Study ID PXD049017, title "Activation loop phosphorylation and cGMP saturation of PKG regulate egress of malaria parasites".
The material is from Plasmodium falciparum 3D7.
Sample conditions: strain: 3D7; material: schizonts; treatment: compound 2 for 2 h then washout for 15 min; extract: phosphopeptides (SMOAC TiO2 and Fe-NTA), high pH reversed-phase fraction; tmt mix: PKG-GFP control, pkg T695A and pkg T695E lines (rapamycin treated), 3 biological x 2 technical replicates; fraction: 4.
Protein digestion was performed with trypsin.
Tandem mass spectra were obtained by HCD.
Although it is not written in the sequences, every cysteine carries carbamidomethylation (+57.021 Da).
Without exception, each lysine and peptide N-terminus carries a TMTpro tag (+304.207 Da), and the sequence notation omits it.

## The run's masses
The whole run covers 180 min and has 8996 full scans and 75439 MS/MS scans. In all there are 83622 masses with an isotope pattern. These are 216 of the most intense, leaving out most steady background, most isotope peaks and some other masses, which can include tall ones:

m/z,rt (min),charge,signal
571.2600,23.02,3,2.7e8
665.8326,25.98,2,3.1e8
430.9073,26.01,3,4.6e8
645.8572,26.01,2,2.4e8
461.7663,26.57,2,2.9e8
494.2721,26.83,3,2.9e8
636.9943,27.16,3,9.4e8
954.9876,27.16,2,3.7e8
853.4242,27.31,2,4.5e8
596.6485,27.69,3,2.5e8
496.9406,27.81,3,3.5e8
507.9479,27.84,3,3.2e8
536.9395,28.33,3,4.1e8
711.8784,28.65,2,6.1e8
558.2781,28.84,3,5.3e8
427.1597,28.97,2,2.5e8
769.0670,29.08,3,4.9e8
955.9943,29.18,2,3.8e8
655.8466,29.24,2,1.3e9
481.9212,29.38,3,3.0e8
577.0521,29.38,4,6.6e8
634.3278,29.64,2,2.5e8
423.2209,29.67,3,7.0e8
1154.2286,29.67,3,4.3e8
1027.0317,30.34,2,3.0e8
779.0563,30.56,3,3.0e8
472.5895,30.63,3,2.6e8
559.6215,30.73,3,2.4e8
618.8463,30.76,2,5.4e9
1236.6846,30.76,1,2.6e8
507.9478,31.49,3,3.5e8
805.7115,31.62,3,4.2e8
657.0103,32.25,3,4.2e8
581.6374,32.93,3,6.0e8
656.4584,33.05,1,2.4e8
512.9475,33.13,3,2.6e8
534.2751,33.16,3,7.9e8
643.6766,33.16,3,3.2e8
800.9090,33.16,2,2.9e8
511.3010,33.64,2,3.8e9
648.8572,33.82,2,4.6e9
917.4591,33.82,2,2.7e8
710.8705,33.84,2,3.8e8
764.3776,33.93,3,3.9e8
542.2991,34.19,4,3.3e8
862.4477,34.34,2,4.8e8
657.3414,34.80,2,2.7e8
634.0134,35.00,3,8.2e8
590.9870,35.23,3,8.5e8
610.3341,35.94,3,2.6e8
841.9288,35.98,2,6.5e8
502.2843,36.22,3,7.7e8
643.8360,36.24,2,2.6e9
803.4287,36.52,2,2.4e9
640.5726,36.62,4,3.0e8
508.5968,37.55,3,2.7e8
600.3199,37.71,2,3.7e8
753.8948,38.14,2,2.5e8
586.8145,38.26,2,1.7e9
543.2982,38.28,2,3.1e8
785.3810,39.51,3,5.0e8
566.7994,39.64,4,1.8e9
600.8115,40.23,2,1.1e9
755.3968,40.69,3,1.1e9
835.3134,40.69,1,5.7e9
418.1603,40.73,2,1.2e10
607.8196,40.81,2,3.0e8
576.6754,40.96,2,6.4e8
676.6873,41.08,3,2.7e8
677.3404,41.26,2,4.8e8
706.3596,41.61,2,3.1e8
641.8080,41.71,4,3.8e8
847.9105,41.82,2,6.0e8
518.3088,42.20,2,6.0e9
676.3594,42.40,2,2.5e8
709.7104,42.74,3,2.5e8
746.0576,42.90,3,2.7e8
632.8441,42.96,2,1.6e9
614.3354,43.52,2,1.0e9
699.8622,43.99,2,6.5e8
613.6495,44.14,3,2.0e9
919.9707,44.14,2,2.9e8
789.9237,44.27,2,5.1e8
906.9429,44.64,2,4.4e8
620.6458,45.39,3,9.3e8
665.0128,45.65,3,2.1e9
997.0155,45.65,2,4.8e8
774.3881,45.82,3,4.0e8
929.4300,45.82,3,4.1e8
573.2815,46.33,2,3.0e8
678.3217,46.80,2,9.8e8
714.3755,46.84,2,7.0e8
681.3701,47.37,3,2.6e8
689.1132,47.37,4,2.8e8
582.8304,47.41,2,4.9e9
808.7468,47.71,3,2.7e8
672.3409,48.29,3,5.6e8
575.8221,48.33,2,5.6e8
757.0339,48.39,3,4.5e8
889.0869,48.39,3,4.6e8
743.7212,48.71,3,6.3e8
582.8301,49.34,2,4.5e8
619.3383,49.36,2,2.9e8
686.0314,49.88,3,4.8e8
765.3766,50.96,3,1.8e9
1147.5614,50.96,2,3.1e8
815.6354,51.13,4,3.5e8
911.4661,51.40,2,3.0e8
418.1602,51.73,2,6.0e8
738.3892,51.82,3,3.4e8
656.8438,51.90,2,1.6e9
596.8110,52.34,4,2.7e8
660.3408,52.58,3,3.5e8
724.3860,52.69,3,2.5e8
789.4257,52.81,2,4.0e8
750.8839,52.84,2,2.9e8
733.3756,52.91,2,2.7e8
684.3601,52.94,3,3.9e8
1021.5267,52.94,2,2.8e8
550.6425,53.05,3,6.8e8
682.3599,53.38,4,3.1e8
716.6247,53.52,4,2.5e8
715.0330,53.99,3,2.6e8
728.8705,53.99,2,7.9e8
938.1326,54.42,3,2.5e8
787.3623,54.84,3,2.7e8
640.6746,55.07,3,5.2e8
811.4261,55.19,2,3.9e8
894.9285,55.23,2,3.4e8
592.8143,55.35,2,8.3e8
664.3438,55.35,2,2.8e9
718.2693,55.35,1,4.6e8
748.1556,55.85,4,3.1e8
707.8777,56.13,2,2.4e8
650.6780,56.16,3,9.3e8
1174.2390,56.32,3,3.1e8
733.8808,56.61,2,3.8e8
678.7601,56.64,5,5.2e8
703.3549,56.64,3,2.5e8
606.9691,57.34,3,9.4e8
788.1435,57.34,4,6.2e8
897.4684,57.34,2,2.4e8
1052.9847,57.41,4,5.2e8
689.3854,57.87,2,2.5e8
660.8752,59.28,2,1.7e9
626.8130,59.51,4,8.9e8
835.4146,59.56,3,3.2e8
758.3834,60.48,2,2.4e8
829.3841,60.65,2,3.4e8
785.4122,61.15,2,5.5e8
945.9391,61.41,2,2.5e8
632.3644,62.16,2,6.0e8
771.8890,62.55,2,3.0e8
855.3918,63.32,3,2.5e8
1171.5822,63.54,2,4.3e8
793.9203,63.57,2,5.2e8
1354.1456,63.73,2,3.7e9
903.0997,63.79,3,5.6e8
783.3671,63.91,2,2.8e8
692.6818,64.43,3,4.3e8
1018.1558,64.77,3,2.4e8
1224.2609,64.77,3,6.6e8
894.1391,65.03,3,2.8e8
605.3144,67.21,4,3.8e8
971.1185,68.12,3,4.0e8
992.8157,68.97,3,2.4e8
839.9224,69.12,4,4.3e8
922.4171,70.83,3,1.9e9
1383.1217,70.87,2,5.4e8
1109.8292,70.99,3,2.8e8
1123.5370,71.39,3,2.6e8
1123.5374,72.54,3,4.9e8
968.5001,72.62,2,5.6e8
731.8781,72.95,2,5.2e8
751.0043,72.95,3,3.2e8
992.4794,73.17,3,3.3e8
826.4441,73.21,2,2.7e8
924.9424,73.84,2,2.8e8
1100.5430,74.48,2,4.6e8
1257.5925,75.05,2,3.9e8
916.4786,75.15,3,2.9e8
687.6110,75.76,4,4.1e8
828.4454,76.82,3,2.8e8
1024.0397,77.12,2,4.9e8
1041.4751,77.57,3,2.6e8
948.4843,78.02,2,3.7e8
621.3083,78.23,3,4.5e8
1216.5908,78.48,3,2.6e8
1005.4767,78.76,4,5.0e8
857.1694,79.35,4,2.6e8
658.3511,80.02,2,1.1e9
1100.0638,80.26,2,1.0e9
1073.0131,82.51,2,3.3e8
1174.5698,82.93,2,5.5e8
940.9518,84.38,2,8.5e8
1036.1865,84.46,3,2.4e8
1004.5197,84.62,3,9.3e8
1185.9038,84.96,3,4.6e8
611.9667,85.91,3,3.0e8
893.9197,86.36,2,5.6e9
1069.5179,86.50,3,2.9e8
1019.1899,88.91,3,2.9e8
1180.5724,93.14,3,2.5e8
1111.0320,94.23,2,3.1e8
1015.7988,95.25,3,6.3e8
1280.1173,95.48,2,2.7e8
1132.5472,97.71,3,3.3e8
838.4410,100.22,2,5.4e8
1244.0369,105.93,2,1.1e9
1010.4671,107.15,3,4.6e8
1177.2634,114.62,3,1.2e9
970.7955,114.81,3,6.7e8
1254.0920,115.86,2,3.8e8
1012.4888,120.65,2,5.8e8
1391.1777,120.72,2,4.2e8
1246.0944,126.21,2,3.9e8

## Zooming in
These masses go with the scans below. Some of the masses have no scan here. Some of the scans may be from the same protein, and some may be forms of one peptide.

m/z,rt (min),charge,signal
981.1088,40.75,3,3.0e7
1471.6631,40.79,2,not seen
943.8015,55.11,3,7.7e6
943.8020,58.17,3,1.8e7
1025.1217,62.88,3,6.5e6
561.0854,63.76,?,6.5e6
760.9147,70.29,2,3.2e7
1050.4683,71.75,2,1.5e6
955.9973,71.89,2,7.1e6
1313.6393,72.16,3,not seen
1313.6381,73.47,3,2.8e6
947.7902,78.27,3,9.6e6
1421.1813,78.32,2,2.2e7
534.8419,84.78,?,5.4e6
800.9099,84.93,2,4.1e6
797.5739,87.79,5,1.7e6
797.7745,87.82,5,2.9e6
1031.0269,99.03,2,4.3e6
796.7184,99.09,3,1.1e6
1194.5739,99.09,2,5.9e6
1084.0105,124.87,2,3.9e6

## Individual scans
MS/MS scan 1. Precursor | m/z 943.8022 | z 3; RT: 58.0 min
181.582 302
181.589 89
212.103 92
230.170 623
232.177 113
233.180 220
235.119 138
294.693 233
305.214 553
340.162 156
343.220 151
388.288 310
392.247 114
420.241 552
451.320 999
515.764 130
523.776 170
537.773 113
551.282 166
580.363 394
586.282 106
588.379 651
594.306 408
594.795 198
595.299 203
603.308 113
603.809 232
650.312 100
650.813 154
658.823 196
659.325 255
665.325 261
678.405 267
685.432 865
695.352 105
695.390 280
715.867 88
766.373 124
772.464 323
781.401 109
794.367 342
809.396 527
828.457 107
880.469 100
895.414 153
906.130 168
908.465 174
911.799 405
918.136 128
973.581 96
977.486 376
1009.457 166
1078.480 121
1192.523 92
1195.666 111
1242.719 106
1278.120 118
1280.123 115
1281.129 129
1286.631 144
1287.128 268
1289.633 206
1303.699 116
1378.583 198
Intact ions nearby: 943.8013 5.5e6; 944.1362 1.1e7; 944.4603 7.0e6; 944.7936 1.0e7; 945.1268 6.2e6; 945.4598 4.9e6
Peak assignments: 451.320 = y1, 588.379 = y2, 294.693 = y2++, 685.432 = y3, 343.220 = y3++, 772.464 = y4, 392.247 = b1, 594.306 = b3, 695.352 = b4, 809.396 = b5, 908.465 = b6, 977.486 = b7-H3PO4, 781.401 = a5, 880.469 = a6, 340.162 = int(PNQ), 305.214 = tag ion
First choice: SSDTNVS(ph)PNQINDTTVSPHK, probability 99%

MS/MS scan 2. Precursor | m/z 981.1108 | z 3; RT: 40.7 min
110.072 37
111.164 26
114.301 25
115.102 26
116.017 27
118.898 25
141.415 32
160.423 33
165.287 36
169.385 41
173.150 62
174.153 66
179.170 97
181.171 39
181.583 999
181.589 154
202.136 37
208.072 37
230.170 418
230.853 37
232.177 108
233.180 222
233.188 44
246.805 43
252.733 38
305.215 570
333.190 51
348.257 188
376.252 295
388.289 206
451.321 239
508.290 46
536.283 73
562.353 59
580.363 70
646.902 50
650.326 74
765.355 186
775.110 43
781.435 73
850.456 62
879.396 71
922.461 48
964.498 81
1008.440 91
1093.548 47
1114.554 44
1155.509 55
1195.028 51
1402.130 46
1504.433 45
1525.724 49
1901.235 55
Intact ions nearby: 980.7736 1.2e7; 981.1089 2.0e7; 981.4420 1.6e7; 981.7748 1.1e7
Peak assignments: 451.321 = y1, 580.363 = y2, 781.435 = y4, 376.252 = b1, 536.283 = b2, 650.326 = b3, 765.355 = b4, 879.396 = b5, 1008.440 = b6, 562.353 = y2-H2O, 850.456 = y5-H3PO4, 964.498 = y6-H3PO4, 1093.548 = y7-H3PO4, 348.257 = a1, 508.290 = a2, 305.215 = tag ion
First choice: ACNDNEEKT(ph)ENS(ph)SNEK, probability 90% / ACNDNEEKT(ph)ENSS(ph)NEK, probability 5%
The fragments leave the site open.

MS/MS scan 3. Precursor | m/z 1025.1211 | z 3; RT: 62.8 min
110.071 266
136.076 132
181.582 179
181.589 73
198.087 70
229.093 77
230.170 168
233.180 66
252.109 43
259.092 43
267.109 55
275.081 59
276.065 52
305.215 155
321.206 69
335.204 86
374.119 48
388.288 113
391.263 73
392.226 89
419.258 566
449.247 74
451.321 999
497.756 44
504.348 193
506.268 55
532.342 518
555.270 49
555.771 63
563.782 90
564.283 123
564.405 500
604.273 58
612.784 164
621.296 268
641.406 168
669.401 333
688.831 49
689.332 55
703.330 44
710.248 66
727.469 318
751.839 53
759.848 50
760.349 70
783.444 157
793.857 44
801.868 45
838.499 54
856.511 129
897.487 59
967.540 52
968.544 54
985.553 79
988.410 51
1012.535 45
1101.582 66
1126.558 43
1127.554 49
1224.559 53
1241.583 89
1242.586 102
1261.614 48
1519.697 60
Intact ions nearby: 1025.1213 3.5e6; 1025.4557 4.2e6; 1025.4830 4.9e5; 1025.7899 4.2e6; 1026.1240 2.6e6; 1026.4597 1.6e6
Peak assignments: 451.321 = y1, 564.405 = y2, 727.469 = y3, 856.511 = y4, 985.553 = y5, 419.258 = b1, 532.342 = b2, 669.401 = b3, 335.204 = b3++, 783.444 = b4, 392.226 = b4++, 897.487 = b5, 449.247 = b5++, 506.268 = b6++, 1126.558 = b7, 563.782 = b7++, 1241.583 = b8, 621.296 = b8++, 759.848 = b10++, 838.499 = y4-H2O, 967.540 = y5-H2O, 497.756 = b6-NH3++, 555.270 = b7-NH3++, 1224.559 = b8-NH3, 612.784 = b8-NH3++, 391.263 = a1, 504.348 = a2, 641.406 = a3, 229.093 = int(NN), 252.109 = int(HN), 259.092 = int(EE), 275.081 = int(NC), 276.065 = int(CD), 374.119 = int(DEE), 110.071 = H immonium, 136.076 = Y immonium, 305.215 = tag ion, 555.771 = b7-NH3++ M+1, 564.283 = b7++ M+1, 760.349 = b10++ M+1, 968.544 = y5-H2O M+1, 1127.554 = b7 M+1, 1242.586 = b8 M+1
First choice: NIHNNNDDYNT(ph)NCDEEYIK, probability 95%

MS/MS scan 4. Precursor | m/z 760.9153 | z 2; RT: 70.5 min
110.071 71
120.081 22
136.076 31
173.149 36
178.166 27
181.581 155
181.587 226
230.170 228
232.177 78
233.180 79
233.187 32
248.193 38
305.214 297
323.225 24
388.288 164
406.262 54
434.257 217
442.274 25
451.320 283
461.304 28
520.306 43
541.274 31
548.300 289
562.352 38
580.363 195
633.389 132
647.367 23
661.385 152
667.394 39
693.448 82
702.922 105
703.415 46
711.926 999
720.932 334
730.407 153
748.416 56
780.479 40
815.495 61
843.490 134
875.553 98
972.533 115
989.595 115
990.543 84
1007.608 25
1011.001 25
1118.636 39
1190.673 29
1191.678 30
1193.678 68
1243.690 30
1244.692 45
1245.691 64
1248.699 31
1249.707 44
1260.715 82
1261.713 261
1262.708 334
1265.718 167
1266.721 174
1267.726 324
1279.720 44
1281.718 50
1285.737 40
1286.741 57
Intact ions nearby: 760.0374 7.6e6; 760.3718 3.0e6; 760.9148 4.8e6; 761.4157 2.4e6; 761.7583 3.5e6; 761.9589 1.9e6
Peak assignments: 451.320 = y1, 580.363 = y2, 693.448 = y3, 434.257 = b1, 548.300 = b2, 661.385 = b3, 562.352 = y2-H2O, 875.553 = y5-H3PO4, 989.595 = y6-H3PO4, 730.407 = b4-H3PO4, 843.490 = b5-H3PO4, 972.533 = b6-H3PO4, 406.262 = a1, 520.306 = a2, 633.389 = a3, 711.926 = precursor-H3PO4++, 305.214 = tag ion
First choice: ENIS(ph)IEK, probability 99%

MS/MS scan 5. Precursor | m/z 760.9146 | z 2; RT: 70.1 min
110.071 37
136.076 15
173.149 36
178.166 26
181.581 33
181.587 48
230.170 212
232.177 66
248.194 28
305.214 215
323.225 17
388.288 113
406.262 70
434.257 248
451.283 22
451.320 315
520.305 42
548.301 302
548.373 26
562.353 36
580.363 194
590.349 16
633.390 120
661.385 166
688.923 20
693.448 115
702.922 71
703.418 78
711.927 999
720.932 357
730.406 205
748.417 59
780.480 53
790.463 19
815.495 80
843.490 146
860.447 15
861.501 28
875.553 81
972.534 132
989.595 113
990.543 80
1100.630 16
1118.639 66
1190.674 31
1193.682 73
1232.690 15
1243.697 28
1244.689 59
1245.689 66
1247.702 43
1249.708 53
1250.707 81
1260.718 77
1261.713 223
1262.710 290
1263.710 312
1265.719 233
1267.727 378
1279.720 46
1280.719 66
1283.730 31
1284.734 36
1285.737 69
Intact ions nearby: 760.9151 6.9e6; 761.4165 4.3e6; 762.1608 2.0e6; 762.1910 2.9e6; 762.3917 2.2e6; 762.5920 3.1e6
The same precursor as scan 4 and at about the same time. Shared peaks include scan 4's b1, b2, b3, y1, y2 and y3.
Peak assignments: 451.320 = y1, 580.363 = y2, 693.448 = y3, 860.447 = y4, 434.257 = b1, 548.301 = b2, 661.385 = b3, 562.353 = y2-H2O, 875.553 = y5-H3PO4, 989.595 = y6-H3PO4, 730.406 = b4-H3PO4, 843.490 = b5-H3PO4, 972.534 = b6-H3PO4, 406.262 = a1, 520.305 = a2, 633.390 = a3, 711.927 = precursor-H3PO4++, 305.214 = tag ion
First choice: ENIS(ph)IEK, probability 99%

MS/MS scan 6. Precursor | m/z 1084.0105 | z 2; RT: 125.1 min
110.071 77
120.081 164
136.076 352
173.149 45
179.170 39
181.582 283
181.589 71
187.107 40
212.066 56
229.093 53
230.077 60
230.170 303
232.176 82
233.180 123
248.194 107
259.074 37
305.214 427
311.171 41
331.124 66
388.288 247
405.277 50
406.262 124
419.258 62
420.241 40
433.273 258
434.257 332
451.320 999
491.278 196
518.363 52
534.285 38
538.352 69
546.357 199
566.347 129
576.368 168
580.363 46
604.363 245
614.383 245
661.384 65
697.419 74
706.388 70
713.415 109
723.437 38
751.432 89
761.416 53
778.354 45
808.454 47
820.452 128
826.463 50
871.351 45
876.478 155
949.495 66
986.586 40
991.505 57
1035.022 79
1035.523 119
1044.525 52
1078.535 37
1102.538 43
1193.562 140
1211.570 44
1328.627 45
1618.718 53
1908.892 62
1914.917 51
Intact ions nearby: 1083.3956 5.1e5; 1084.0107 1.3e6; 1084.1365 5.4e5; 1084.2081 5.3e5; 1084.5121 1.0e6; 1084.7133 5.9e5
Peak assignments: 451.320 = y1, 566.347 = y2, 713.415 = y3, 876.478 = y4, 991.505 = y5, 434.257 = b1, 491.278 = b2, 604.363 = b3, 751.432 = b4, 1102.538 = y6-H2O, 820.452 = b5-H3PO4, 949.495 = b6-H3PO4, 1078.535 = b7-H3PO4, 1193.562 = b8-H3PO4, 1618.718 = b11-H3PO4, 406.262 = a1, 576.368 = a3, 723.437 = a4, 1035.022 = precursor-H3PO4++, 120.081 = F immonium, 136.076 = Y immonium, 305.214 = tag ion, 1035.523 = precursor-H3PO4++ M+1
First choice: EGLFS(ph)EEDYFDK, probability 99%

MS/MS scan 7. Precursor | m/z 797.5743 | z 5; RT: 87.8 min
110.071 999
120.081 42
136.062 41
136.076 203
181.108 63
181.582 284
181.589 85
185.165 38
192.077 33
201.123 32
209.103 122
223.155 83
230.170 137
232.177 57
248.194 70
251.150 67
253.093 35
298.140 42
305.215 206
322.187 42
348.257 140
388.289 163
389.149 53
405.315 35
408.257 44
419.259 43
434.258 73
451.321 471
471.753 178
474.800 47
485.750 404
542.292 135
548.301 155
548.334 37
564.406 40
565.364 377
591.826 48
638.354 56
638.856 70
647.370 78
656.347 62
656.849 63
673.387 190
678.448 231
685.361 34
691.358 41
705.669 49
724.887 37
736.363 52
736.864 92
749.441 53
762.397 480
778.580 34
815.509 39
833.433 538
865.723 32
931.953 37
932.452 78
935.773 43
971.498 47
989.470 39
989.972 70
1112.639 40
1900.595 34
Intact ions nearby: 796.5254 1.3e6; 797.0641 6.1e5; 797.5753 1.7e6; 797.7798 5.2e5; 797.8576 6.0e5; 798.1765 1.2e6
Peak assignments: 451.321 = y1, 565.364 = y2, 678.448 = y3, 815.509 = y4, 408.257 = y4++, 434.258 = b1, 548.301 = b2, 647.370 = b3, 762.397 = b4, 833.433 = b5, 485.750 = b6++, 542.292 = b7++, 591.826 = b8++, 656.347 = b9++, 736.363 = b10++, 548.334 = y2-NH3, 1112.639 = y7-H3PO4, 638.354 = y8-H3PO4++, 181.108 = int(AH-CO), 201.123 = int(IS), 209.103 = int(AH), 223.155 = int(HI-CO), 251.150 = int(HI), 253.093 = int(DH), 322.187 = int(AHI), 389.149 = int(VEC), 110.071 = H immonium, 136.076 = Y immonium, 305.215 = tag ion, 638.856 = y8-H3PO4++ M+1, 656.849 = b9++ M+1, 736.864 = b10++ M+1
First choice: ENVDAHIVECISTHNGNDNGEYIS(ph)DHLNK selected as M+1, probability 60% / ENVDAHIVECIS(ph)THN(deam)GNDNGEYISDHLNK, probability 15% / ENVDAHIVECIS(ph)THNGNDN(deam)GEYISDHLNK, probability 10%

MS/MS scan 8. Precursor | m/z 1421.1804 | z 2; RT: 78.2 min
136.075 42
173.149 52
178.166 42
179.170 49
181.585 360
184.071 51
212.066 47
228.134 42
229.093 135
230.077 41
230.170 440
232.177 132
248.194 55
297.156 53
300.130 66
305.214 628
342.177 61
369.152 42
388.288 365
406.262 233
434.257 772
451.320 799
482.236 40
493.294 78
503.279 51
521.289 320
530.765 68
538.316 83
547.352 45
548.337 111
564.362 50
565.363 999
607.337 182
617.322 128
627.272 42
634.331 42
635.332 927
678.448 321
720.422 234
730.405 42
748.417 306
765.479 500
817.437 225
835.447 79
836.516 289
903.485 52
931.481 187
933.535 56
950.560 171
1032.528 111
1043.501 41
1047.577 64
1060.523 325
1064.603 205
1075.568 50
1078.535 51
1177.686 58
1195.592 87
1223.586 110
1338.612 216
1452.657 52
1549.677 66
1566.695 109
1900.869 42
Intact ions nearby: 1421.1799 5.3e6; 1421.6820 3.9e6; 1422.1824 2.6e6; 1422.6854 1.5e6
Peak assignments: 451.320 = y1, 565.363 = y2, 678.448 = y3, 765.479 = y4, 836.516 = y5, 950.560 = y6, 1064.603 = y7, 1177.686 = y8, 434.257 = b1, 521.289 = b2, 635.332 = b3, 748.417 = b4, 547.352 = y2-H2O, 548.337 = y2-NH3, 933.535 = y6-NH3, 1047.577 = y7-NH3, 503.279 = b2-H2O, 617.322 = b3-H2O, 730.405 = b4-H2O, 817.437 = b5-H3PO4, 931.481 = b6-H3PO4, 1060.523 = b7-H3PO4, 1223.586 = b8-H3PO4, 1338.612 = b9-H3PO4, 1452.657 = b10-H3PO4, 1566.695 = b11-H3PO4, 406.262 = a1, 493.294 = a2, 607.337 = a3, 720.422 = a4, 228.134 = int(NI), 229.093 = int(NN), 230.077 = int(DN), 300.130 = int(NNA), 342.177 = int(NNI), 136.075 = Y immonium, 305.214 = tag ion
First choice: ESNIS(ph)NEYDNNINNASINK, probability 99%

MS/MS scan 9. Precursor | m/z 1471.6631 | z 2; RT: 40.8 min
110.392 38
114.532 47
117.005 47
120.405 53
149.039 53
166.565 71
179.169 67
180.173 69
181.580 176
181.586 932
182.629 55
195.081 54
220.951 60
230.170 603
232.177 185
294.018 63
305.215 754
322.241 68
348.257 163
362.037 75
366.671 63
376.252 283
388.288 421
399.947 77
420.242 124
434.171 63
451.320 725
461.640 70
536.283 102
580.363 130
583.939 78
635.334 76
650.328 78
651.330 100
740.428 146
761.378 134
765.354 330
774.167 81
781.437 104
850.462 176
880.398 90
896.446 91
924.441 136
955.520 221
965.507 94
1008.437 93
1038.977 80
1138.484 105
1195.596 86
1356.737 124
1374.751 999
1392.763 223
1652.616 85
Peak assignments: 451.320 = y1, 580.363 = y2, 781.437 = y4, 376.252 = b1, 536.283 = b2, 650.328 = b3, 765.354 = b4, 1008.437 = b6, 850.462 = y5-H3PO4, 348.257 = a1, 305.215 = tag ion, 651.330 = b3 M+1
First choice: ACNDNEEKT(ph)ENS(ph)SNEK selected as M+1, probability 90% / ACNDNEEKT(ph)ENSS(ph)NEK selected as M+1, probability 5%
The fragments leave the site open.

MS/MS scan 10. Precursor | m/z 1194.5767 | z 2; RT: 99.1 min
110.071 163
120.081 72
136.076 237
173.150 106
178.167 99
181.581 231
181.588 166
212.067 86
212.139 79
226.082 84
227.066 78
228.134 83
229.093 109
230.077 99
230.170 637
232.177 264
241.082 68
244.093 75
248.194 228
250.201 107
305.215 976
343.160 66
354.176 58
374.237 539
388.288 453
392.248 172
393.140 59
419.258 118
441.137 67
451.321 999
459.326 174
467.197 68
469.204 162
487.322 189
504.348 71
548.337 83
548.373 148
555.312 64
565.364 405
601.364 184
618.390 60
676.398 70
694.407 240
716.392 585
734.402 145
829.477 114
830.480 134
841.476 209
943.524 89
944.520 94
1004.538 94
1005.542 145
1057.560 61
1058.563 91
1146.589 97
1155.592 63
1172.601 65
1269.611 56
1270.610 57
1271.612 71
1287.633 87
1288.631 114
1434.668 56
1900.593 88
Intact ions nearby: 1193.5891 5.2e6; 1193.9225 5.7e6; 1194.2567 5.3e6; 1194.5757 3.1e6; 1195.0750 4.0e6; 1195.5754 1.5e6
Peak assignments: 451.321 = y1, 565.364 = y2, 694.407 = y3, 841.476 = y4, 1004.538 = y5, 548.337 = y2-NH3, 676.398 = y3-H2O, 487.322 = b2-H3PO4, 601.364 = b3-H3PO4, 716.392 = b4-H3PO4, 829.477 = b5-H3PO4, 943.524 = b6-H3PO4, 1057.560 = b7-H3PO4, 343.160 = int(LND), 393.140 = int(NDY), 120.081 = F immonium, 136.076 = Y immonium, 305.215 = tag ion, 944.520 = b6-H3PO4 M+1
First choice: S(ph)LNDLNNNDYFENK, probability 99%

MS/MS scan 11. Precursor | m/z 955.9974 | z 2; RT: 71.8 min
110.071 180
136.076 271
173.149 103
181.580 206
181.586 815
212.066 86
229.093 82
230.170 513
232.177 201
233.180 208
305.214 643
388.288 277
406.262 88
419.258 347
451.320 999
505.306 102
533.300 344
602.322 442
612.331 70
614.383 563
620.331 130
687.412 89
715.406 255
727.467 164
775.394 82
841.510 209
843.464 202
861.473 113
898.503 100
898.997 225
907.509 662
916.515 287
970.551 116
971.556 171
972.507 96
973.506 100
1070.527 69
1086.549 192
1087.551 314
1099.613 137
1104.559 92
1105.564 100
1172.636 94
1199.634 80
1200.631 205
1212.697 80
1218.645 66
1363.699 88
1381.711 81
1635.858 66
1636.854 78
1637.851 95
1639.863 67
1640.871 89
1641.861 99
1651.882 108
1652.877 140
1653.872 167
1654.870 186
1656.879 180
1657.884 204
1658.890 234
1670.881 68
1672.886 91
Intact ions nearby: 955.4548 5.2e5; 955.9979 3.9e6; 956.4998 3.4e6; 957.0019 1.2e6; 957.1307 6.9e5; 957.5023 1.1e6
Peak assignments: 451.320 = y1, 614.383 = y2, 727.467 = y3, 841.510 = y4, 970.551 = y5, 419.258 = b1, 533.300 = b2, 602.322 = b3-H3PO4, 715.406 = b4-H3PO4, 843.464 = b5-H3PO4, 972.507 = b6-H3PO4, 1086.549 = b7-H3PO4, 1199.634 = b8-H3PO4, 505.306 = a2, 136.076 = Y immonium, 305.214 = tag ion, 973.506 = b6-H3PO4 M+1
First choice: NNS(ph)LQENIYK, probability 99%

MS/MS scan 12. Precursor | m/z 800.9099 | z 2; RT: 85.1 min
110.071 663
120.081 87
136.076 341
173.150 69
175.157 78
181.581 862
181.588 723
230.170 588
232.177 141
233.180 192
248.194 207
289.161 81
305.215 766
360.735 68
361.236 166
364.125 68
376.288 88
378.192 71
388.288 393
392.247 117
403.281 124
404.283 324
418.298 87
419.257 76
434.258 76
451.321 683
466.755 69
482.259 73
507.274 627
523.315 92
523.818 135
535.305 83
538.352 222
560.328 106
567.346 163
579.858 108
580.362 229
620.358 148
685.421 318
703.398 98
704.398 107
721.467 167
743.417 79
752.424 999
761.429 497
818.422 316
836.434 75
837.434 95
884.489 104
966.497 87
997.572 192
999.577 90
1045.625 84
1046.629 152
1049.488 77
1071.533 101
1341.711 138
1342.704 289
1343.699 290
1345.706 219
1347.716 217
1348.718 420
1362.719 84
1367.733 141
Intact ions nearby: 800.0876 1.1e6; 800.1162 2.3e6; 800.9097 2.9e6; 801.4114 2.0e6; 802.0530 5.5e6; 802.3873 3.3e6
Peak assignments: 451.321 = y1, 538.352 = y2, 685.421 = y3, 392.247 = b1, 507.274 = b2, 620.358 = b3, 703.398 = b4-H3PO4, 818.422 = b5-H3PO4, 120.081 = F immonium, 305.215 = tag ion
First choice: SDLT(ph)DFSK, probability 99%

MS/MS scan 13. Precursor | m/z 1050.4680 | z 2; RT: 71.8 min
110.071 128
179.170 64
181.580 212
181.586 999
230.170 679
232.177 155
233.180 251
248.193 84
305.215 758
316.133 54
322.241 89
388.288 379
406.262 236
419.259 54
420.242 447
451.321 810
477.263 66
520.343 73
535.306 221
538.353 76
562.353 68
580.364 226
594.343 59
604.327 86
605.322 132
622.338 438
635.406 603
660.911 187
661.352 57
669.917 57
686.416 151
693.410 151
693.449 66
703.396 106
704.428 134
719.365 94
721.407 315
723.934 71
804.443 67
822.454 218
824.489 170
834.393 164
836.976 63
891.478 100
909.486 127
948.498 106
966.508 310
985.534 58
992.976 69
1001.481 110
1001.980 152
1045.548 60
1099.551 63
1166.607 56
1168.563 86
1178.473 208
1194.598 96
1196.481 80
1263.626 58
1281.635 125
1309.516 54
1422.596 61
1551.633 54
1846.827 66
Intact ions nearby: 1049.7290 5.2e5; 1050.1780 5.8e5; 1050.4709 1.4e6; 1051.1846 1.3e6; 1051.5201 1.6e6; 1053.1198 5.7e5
Peak assignments: 451.321 = y1, 580.364 = y2, 693.449 = y3, 824.489 = y4, 1099.551 = y6, 420.242 = b1, 477.263 = b2, 605.322 = b3, 719.365 = b4, 834.393 = b5, 562.353 = y2-H2O, 1168.563 = y7-H3PO4, 1178.473 = b8-H3PO4, 1309.516 = b9-H3PO4, 1422.596 = b10-H3PO4, 1551.633 = b11-H3PO4, 1001.481 = precursor-H3PO4++, 305.215 = tag ion, 1001.980 = precursor-H3PO4++ M+1
First choice: DGQNDS(ph)CDMLEK, probability 99%

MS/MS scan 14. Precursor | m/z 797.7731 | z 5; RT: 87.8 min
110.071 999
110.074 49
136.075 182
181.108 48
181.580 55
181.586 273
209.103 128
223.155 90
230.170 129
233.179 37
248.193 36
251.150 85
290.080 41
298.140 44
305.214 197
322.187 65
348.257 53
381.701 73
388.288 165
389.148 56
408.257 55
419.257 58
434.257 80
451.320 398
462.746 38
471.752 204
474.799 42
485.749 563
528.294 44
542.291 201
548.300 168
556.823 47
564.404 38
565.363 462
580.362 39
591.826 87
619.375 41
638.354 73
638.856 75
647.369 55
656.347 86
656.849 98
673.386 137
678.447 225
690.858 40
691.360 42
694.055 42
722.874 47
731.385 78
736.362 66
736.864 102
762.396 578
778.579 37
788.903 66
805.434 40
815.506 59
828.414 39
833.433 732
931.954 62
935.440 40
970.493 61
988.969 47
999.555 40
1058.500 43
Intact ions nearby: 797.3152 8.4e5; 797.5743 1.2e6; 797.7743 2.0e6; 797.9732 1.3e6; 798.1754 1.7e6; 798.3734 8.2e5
Peak assignments: 451.320 = y1, 565.363 = y2, 678.447 = y3, 815.506 = y4, 408.257 = y4++, 434.257 = b1, 548.300 = b2, 647.369 = b3, 762.396 = b4, 833.433 = b5, 970.493 = b6, 485.749 = b6++, 542.291 = b7++, 591.826 = b8++, 656.347 = b9++, 736.362 = b10++, 999.555 = y6-H3PO4, 556.823 = y7-H3PO4++, 638.354 = y8-H3PO4++, 731.385 = y10-H3PO4++, 619.375 = a3, 805.434 = a5, 181.108 = int(AH-CO), 209.103 = int(AH), 223.155 = int(HI-CO), 251.150 = int(HI), 290.080 = int(EC), 322.187 = int(AHI), 389.148 = int(VEC), 110.071 = H immonium, 136.075 = Y immonium, 305.214 = tag ion, 638.856 = y8-H3PO4++ M+1, 656.849 = b9++ M+1, 736.864 = b10++ M+1
First choice: ENVDAHIVECISTHNGNDNGEYIS(ph)DHLNK selected as M+2, probability 75% / ENVDAHIVECIS(ph)THN(deam)GNDNGEYISDHLNK selected as M+1, probability 10% / ENVDAHIVECIS(ph)THNGNDN(deam)GEYISDHLNK selected as M+1, probability 10%

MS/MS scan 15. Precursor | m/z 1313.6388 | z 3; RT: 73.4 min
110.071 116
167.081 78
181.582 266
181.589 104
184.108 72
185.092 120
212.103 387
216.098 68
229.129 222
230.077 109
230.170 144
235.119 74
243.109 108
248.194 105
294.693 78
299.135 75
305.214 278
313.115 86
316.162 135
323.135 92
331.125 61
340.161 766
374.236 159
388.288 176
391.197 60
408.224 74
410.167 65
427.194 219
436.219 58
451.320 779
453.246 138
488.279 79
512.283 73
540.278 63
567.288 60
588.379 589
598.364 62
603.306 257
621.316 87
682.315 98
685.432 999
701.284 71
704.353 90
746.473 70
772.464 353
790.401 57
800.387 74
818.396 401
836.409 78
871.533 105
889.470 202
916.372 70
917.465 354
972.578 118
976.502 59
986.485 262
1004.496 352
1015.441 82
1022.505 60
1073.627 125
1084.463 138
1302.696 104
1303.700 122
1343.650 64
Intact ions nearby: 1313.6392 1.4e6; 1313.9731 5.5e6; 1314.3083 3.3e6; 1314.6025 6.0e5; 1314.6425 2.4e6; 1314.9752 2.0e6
Peak assignments: 451.320 = y1, 588.379 = y2, 294.693 = y2++, 685.432 = y3, 772.464 = y4, 871.533 = y5, 972.578 = y6, 1073.627 = y7, 1302.696 = y9, 701.284 = b3, 916.372 = b5, 1015.441 = b6, 488.279 = b2-H3PO4, 603.306 = b3-H3PO4, 704.353 = b4-H3PO4, 818.396 = b5-H3PO4, 917.465 = b6-H3PO4, 1004.496 = b7-H3PO4, 1084.463 = b7-H2O, 1343.650 = b10-H3PO4, 167.081 = int(SP-H2O), 184.108 = int(PN-CO), 185.092 = int(SP), 212.103 = int(PN), 216.098 = int(TN), 230.077 = int(ND), 235.119 = int(PH), 243.109 = int(NQ), 299.135 = int(SPN), 313.115 = int(NDT-H2O), 331.125 = int(NDT), 340.161 = int(PNQ), 427.194 = int(SPNQ), 453.246 = int(PNQI), 567.288 = int(PNQIN), 682.315 = int(PNQIND), 110.071 = H immonium, 305.214 = tag ion, 1303.700 = y9 M+1
First choice: S(ph)NDTNVSPNQINDTNVSPNQINDTTVSPHK, probability 98%

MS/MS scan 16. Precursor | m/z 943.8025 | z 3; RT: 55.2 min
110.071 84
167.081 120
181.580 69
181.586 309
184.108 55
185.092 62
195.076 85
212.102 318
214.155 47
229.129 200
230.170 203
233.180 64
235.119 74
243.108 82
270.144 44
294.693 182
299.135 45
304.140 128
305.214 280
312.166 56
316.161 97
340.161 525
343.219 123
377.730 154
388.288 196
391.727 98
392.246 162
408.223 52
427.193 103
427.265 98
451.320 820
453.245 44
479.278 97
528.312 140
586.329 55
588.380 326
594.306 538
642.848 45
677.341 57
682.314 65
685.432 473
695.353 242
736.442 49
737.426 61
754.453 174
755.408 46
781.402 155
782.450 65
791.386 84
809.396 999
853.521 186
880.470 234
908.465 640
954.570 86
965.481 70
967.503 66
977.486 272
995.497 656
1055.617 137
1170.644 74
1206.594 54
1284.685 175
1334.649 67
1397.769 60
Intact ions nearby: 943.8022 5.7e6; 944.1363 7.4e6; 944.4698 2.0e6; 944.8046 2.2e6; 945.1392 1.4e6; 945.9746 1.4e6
The same precursor as scan 1, but 3 min earlier. A modification may sit on another residue here, which would move the fragments between the two sites. Shared peaks include scan 1's b4, b5, b6, y1, y2, y2++, y3 and y3++.
Peak assignments: 451.320 = y1, 588.380 = y2, 294.693 = y2++, 685.432 = y3, 343.219 = y3++, 392.246 = b1, 479.278 = b2, 594.306 = b3, 695.353 = b4, 809.396 = b5, 908.465 = b6, 995.497 = b7, 1206.594 = b9, 1334.649 = b10, 754.453 = y4-H3PO4, 377.730 = y4-H3PO4++, 853.521 = y5-H3PO4, 427.265 = y5-H3PO4++, 954.570 = y6-H3PO4, 1055.617 = y7-H3PO4, 528.312 = y7-H3PO4++, 1170.644 = y8-H3PO4, 1284.685 = y9-H3PO4, 642.848 = y9-H3PO4++, 1397.769 = y10-H3PO4, 677.341 = b4-H2O, 791.386 = b5-H2O, 977.486 = b7-H2O, 781.402 = a5, 880.470 = a6, 967.503 = a7, 167.081 = int(SP-H2O), 184.108 = int(PN-CO), 185.092 = int(SP), 212.102 = int(PN), 235.119 = int(PH), 243.108 = int(NQ), 299.135 = int(SPN), 340.161 = int(PNQ), 427.193 = int(SPNQ), 453.245 = int(PNQI), 682.314 = int(PNQIND), 110.071 = H immonium, 305.214 = tag ion
First choice: SSDTNVSPNQINDTTVS(ph)PHK, probability 99%

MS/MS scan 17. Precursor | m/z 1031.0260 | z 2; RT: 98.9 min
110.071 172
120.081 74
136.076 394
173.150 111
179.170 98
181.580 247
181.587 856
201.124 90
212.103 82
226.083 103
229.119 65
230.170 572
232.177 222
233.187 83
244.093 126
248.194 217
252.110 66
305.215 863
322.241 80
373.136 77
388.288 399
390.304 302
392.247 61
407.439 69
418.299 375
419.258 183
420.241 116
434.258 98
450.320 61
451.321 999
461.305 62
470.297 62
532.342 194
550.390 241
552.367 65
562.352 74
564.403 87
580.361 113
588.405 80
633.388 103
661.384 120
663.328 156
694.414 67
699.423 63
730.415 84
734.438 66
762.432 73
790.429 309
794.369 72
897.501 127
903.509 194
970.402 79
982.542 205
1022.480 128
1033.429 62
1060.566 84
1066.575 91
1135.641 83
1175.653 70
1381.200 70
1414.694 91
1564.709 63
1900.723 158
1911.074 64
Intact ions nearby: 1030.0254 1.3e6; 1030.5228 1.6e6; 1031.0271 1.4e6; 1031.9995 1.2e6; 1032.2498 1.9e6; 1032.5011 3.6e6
Peak assignments: 451.321 = y1, 550.390 = y2, 418.299 = b1, 532.342 = b2, 661.384 = b3, 790.429 = b4, 903.509 = b5, 1066.575 = b6, 734.438 = y4-H3PO4, 897.501 = y5-H3PO4, 1060.566 = y6-H3PO4, 390.304 = a1, 633.388 = a3, 762.432 = a4, 373.136 = int(NEE), 136.076 = Y immonium, 305.215 = tag ion
First choice: INEELYYS(ph)DVK, probability 99%

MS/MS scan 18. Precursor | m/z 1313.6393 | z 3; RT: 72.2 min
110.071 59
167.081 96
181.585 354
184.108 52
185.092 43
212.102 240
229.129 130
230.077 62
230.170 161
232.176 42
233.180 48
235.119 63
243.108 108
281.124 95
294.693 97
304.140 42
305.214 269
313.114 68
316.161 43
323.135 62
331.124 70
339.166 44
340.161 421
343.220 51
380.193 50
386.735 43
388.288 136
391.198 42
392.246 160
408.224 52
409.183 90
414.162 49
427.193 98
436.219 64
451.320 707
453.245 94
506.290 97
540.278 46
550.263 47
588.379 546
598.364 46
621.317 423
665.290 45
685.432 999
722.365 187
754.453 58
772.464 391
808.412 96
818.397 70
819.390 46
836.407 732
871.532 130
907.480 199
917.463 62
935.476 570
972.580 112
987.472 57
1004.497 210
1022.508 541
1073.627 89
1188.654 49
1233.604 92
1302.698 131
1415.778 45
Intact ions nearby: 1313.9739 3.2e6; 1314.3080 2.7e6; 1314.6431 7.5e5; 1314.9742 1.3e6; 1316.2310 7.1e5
Same precursor as scan 15. A modification may sit on another residue here, which would move the fragments between the two sites. Recurring here: that scan's y2, y2++, y3, y4, y5, y6, y7 and y9.
Peak assignments: 451.320 = y1, 588.379 = y2, 294.693 = y2++, 685.432 = y3, 343.220 = y3++, 772.464 = y4, 386.735 = y4++, 871.532 = y5, 972.580 = y6, 1073.627 = y7, 1188.654 = y8, 1302.698 = y9, 1415.778 = y10, 392.246 = b1, 506.290 = b2, 621.317 = b3, 722.365 = b4, 836.407 = b5, 935.476 = b6, 1022.508 = b7, 1233.604 = b9, 754.453 = y4-H2O, 818.397 = b5-H2O, 917.463 = b6-H2O, 1004.497 = b7-H2O, 808.412 = a5, 907.480 = a6, 167.081 = int(SP-H2O), 184.108 = int(PN-CO), 185.092 = int(SP), 212.102 = int(PN), 230.077 = int(ND), 235.119 = int(PH), 243.108 = int(NQ), 313.114 = int(NDT-H2O), 331.124 = int(NDT), 340.161 = int(PNQ), 427.193 = int(SPNQ), 453.245 = int(PNQI), 110.071 = H immonium, 305.214 = tag ion
First choice: SNDTNVSPNQINDTNVS(ph)PNQINDTTVSPHK, probability 85% / SNDTNVSPNQINDT(ph)NVSPNQINDTTVSPHK, probability 15%
The fragments leave the site open.

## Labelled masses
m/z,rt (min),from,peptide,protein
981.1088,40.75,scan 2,ACNDNEEKT(ph)ENS(ph)SNEK (site uncertain),"Proteasome activator complex subunit 4, putative (Q8IAV6)"
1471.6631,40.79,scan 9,ACNDNEEKT(ph)ENS(ph)SNEK selected as M+1 (site uncertain),"Proteasome activator complex subunit 4, putative (Q8IAV6)"
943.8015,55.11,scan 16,SSDTNVSPNQINDTTVS(ph)PHK,"Proteasome activator complex subunit 4, putative (Q8IAV6)"
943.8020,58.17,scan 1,SSDTNVS(ph)PNQINDTTVSPHK,"Proteasome activator complex subunit 4, putative (Q8IAV6)"
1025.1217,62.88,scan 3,NIHNNNDDYNT(ph)NCDEEYIK,"Proteasome activator complex subunit 4, putative (Q8IAV6)"
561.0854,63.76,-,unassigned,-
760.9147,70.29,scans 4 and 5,ENIS(ph)IEK,"Proteasome activator complex subunit 4, putative (Q8IAV6)"
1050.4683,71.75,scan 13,DGQNDS(ph)CDMLEK,"Proteasome activator complex subunit 4, putative (Q8IAV6)"
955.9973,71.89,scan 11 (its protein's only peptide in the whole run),NNS(ph)LQENIYK,Uncharacterized protein (C0H580) (rests on one peptide)
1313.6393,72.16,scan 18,SNDTNVSPNQINDTNVS(ph)PNQINDTTVSPHK (site uncertain),"Proteasome activator complex subunit 4, putative (Q8IAV6)"
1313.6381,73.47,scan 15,S(ph)NDTNVSPNQINDTNVSPNQINDTTVSPHK,"Proteasome activator complex subunit 4, putative (Q8IAV6)"
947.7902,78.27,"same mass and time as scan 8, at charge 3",ESNIS(ph)NEYDNNINNASINK,"Proteasome activator complex subunit 4, putative (Q8IAV6)"
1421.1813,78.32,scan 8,ESNIS(ph)NEYDNNINNASINK,"Proteasome activator complex subunit 4, putative (Q8IAV6)"
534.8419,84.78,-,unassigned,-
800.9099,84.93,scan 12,SDLT(ph)DFSK,Uncharacterized protein (Q8II83)
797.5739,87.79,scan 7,ENVDAHIVECISTHNGNDNGEYIS(ph)DHLNK selected as M+1 (modification uncertain),"Proteasome activator complex subunit 4, putative (Q8IAV6)"
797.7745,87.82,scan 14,ENVDAHIVECISTHNGNDNGEYIS(ph)DHLNK selected as M+2 (modification uncertain),"Proteasome activator complex subunit 4, putative (Q8IAV6)"
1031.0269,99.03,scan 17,INEELYYS(ph)DVK,Uncharacterized protein (Q8II83)
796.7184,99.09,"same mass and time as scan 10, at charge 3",S(ph)LNDLNNNDYFENK,"Proteasome activator complex subunit 4, putative (Q8IAV6)"
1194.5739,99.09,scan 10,S(ph)LNDLNNNDYFENK,"Proteasome activator complex subunit 4, putative (Q8IAV6)"
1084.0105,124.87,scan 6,EGLFS(ph)EEDYFDK,"Proteasome activator complex subunit 4, putative (Q8IAV6)"

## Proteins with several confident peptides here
- Scans 1, 2, 3, 4, 5, 6, 7, 8, 9, 10, 13, 14, 15, 16 and 18: 10 peptides of Proteasome activator complex subunit 4, putative (PF3D7_0812100, Q8IAV6). These scans cover residues 328-339, 355-373, 383-394, 1282-1331, 1481-1496, 1699-1705, 1728-1746, 1752-1765 and 2041-2069 of its 2651 residues.
- Scans 12 and 17: 2 peptides of Uncharacterized protein (PF3D7_1128000.1, Q8II83). These scans cover residues 29-39 and 1717-1724 of its 1789 residues.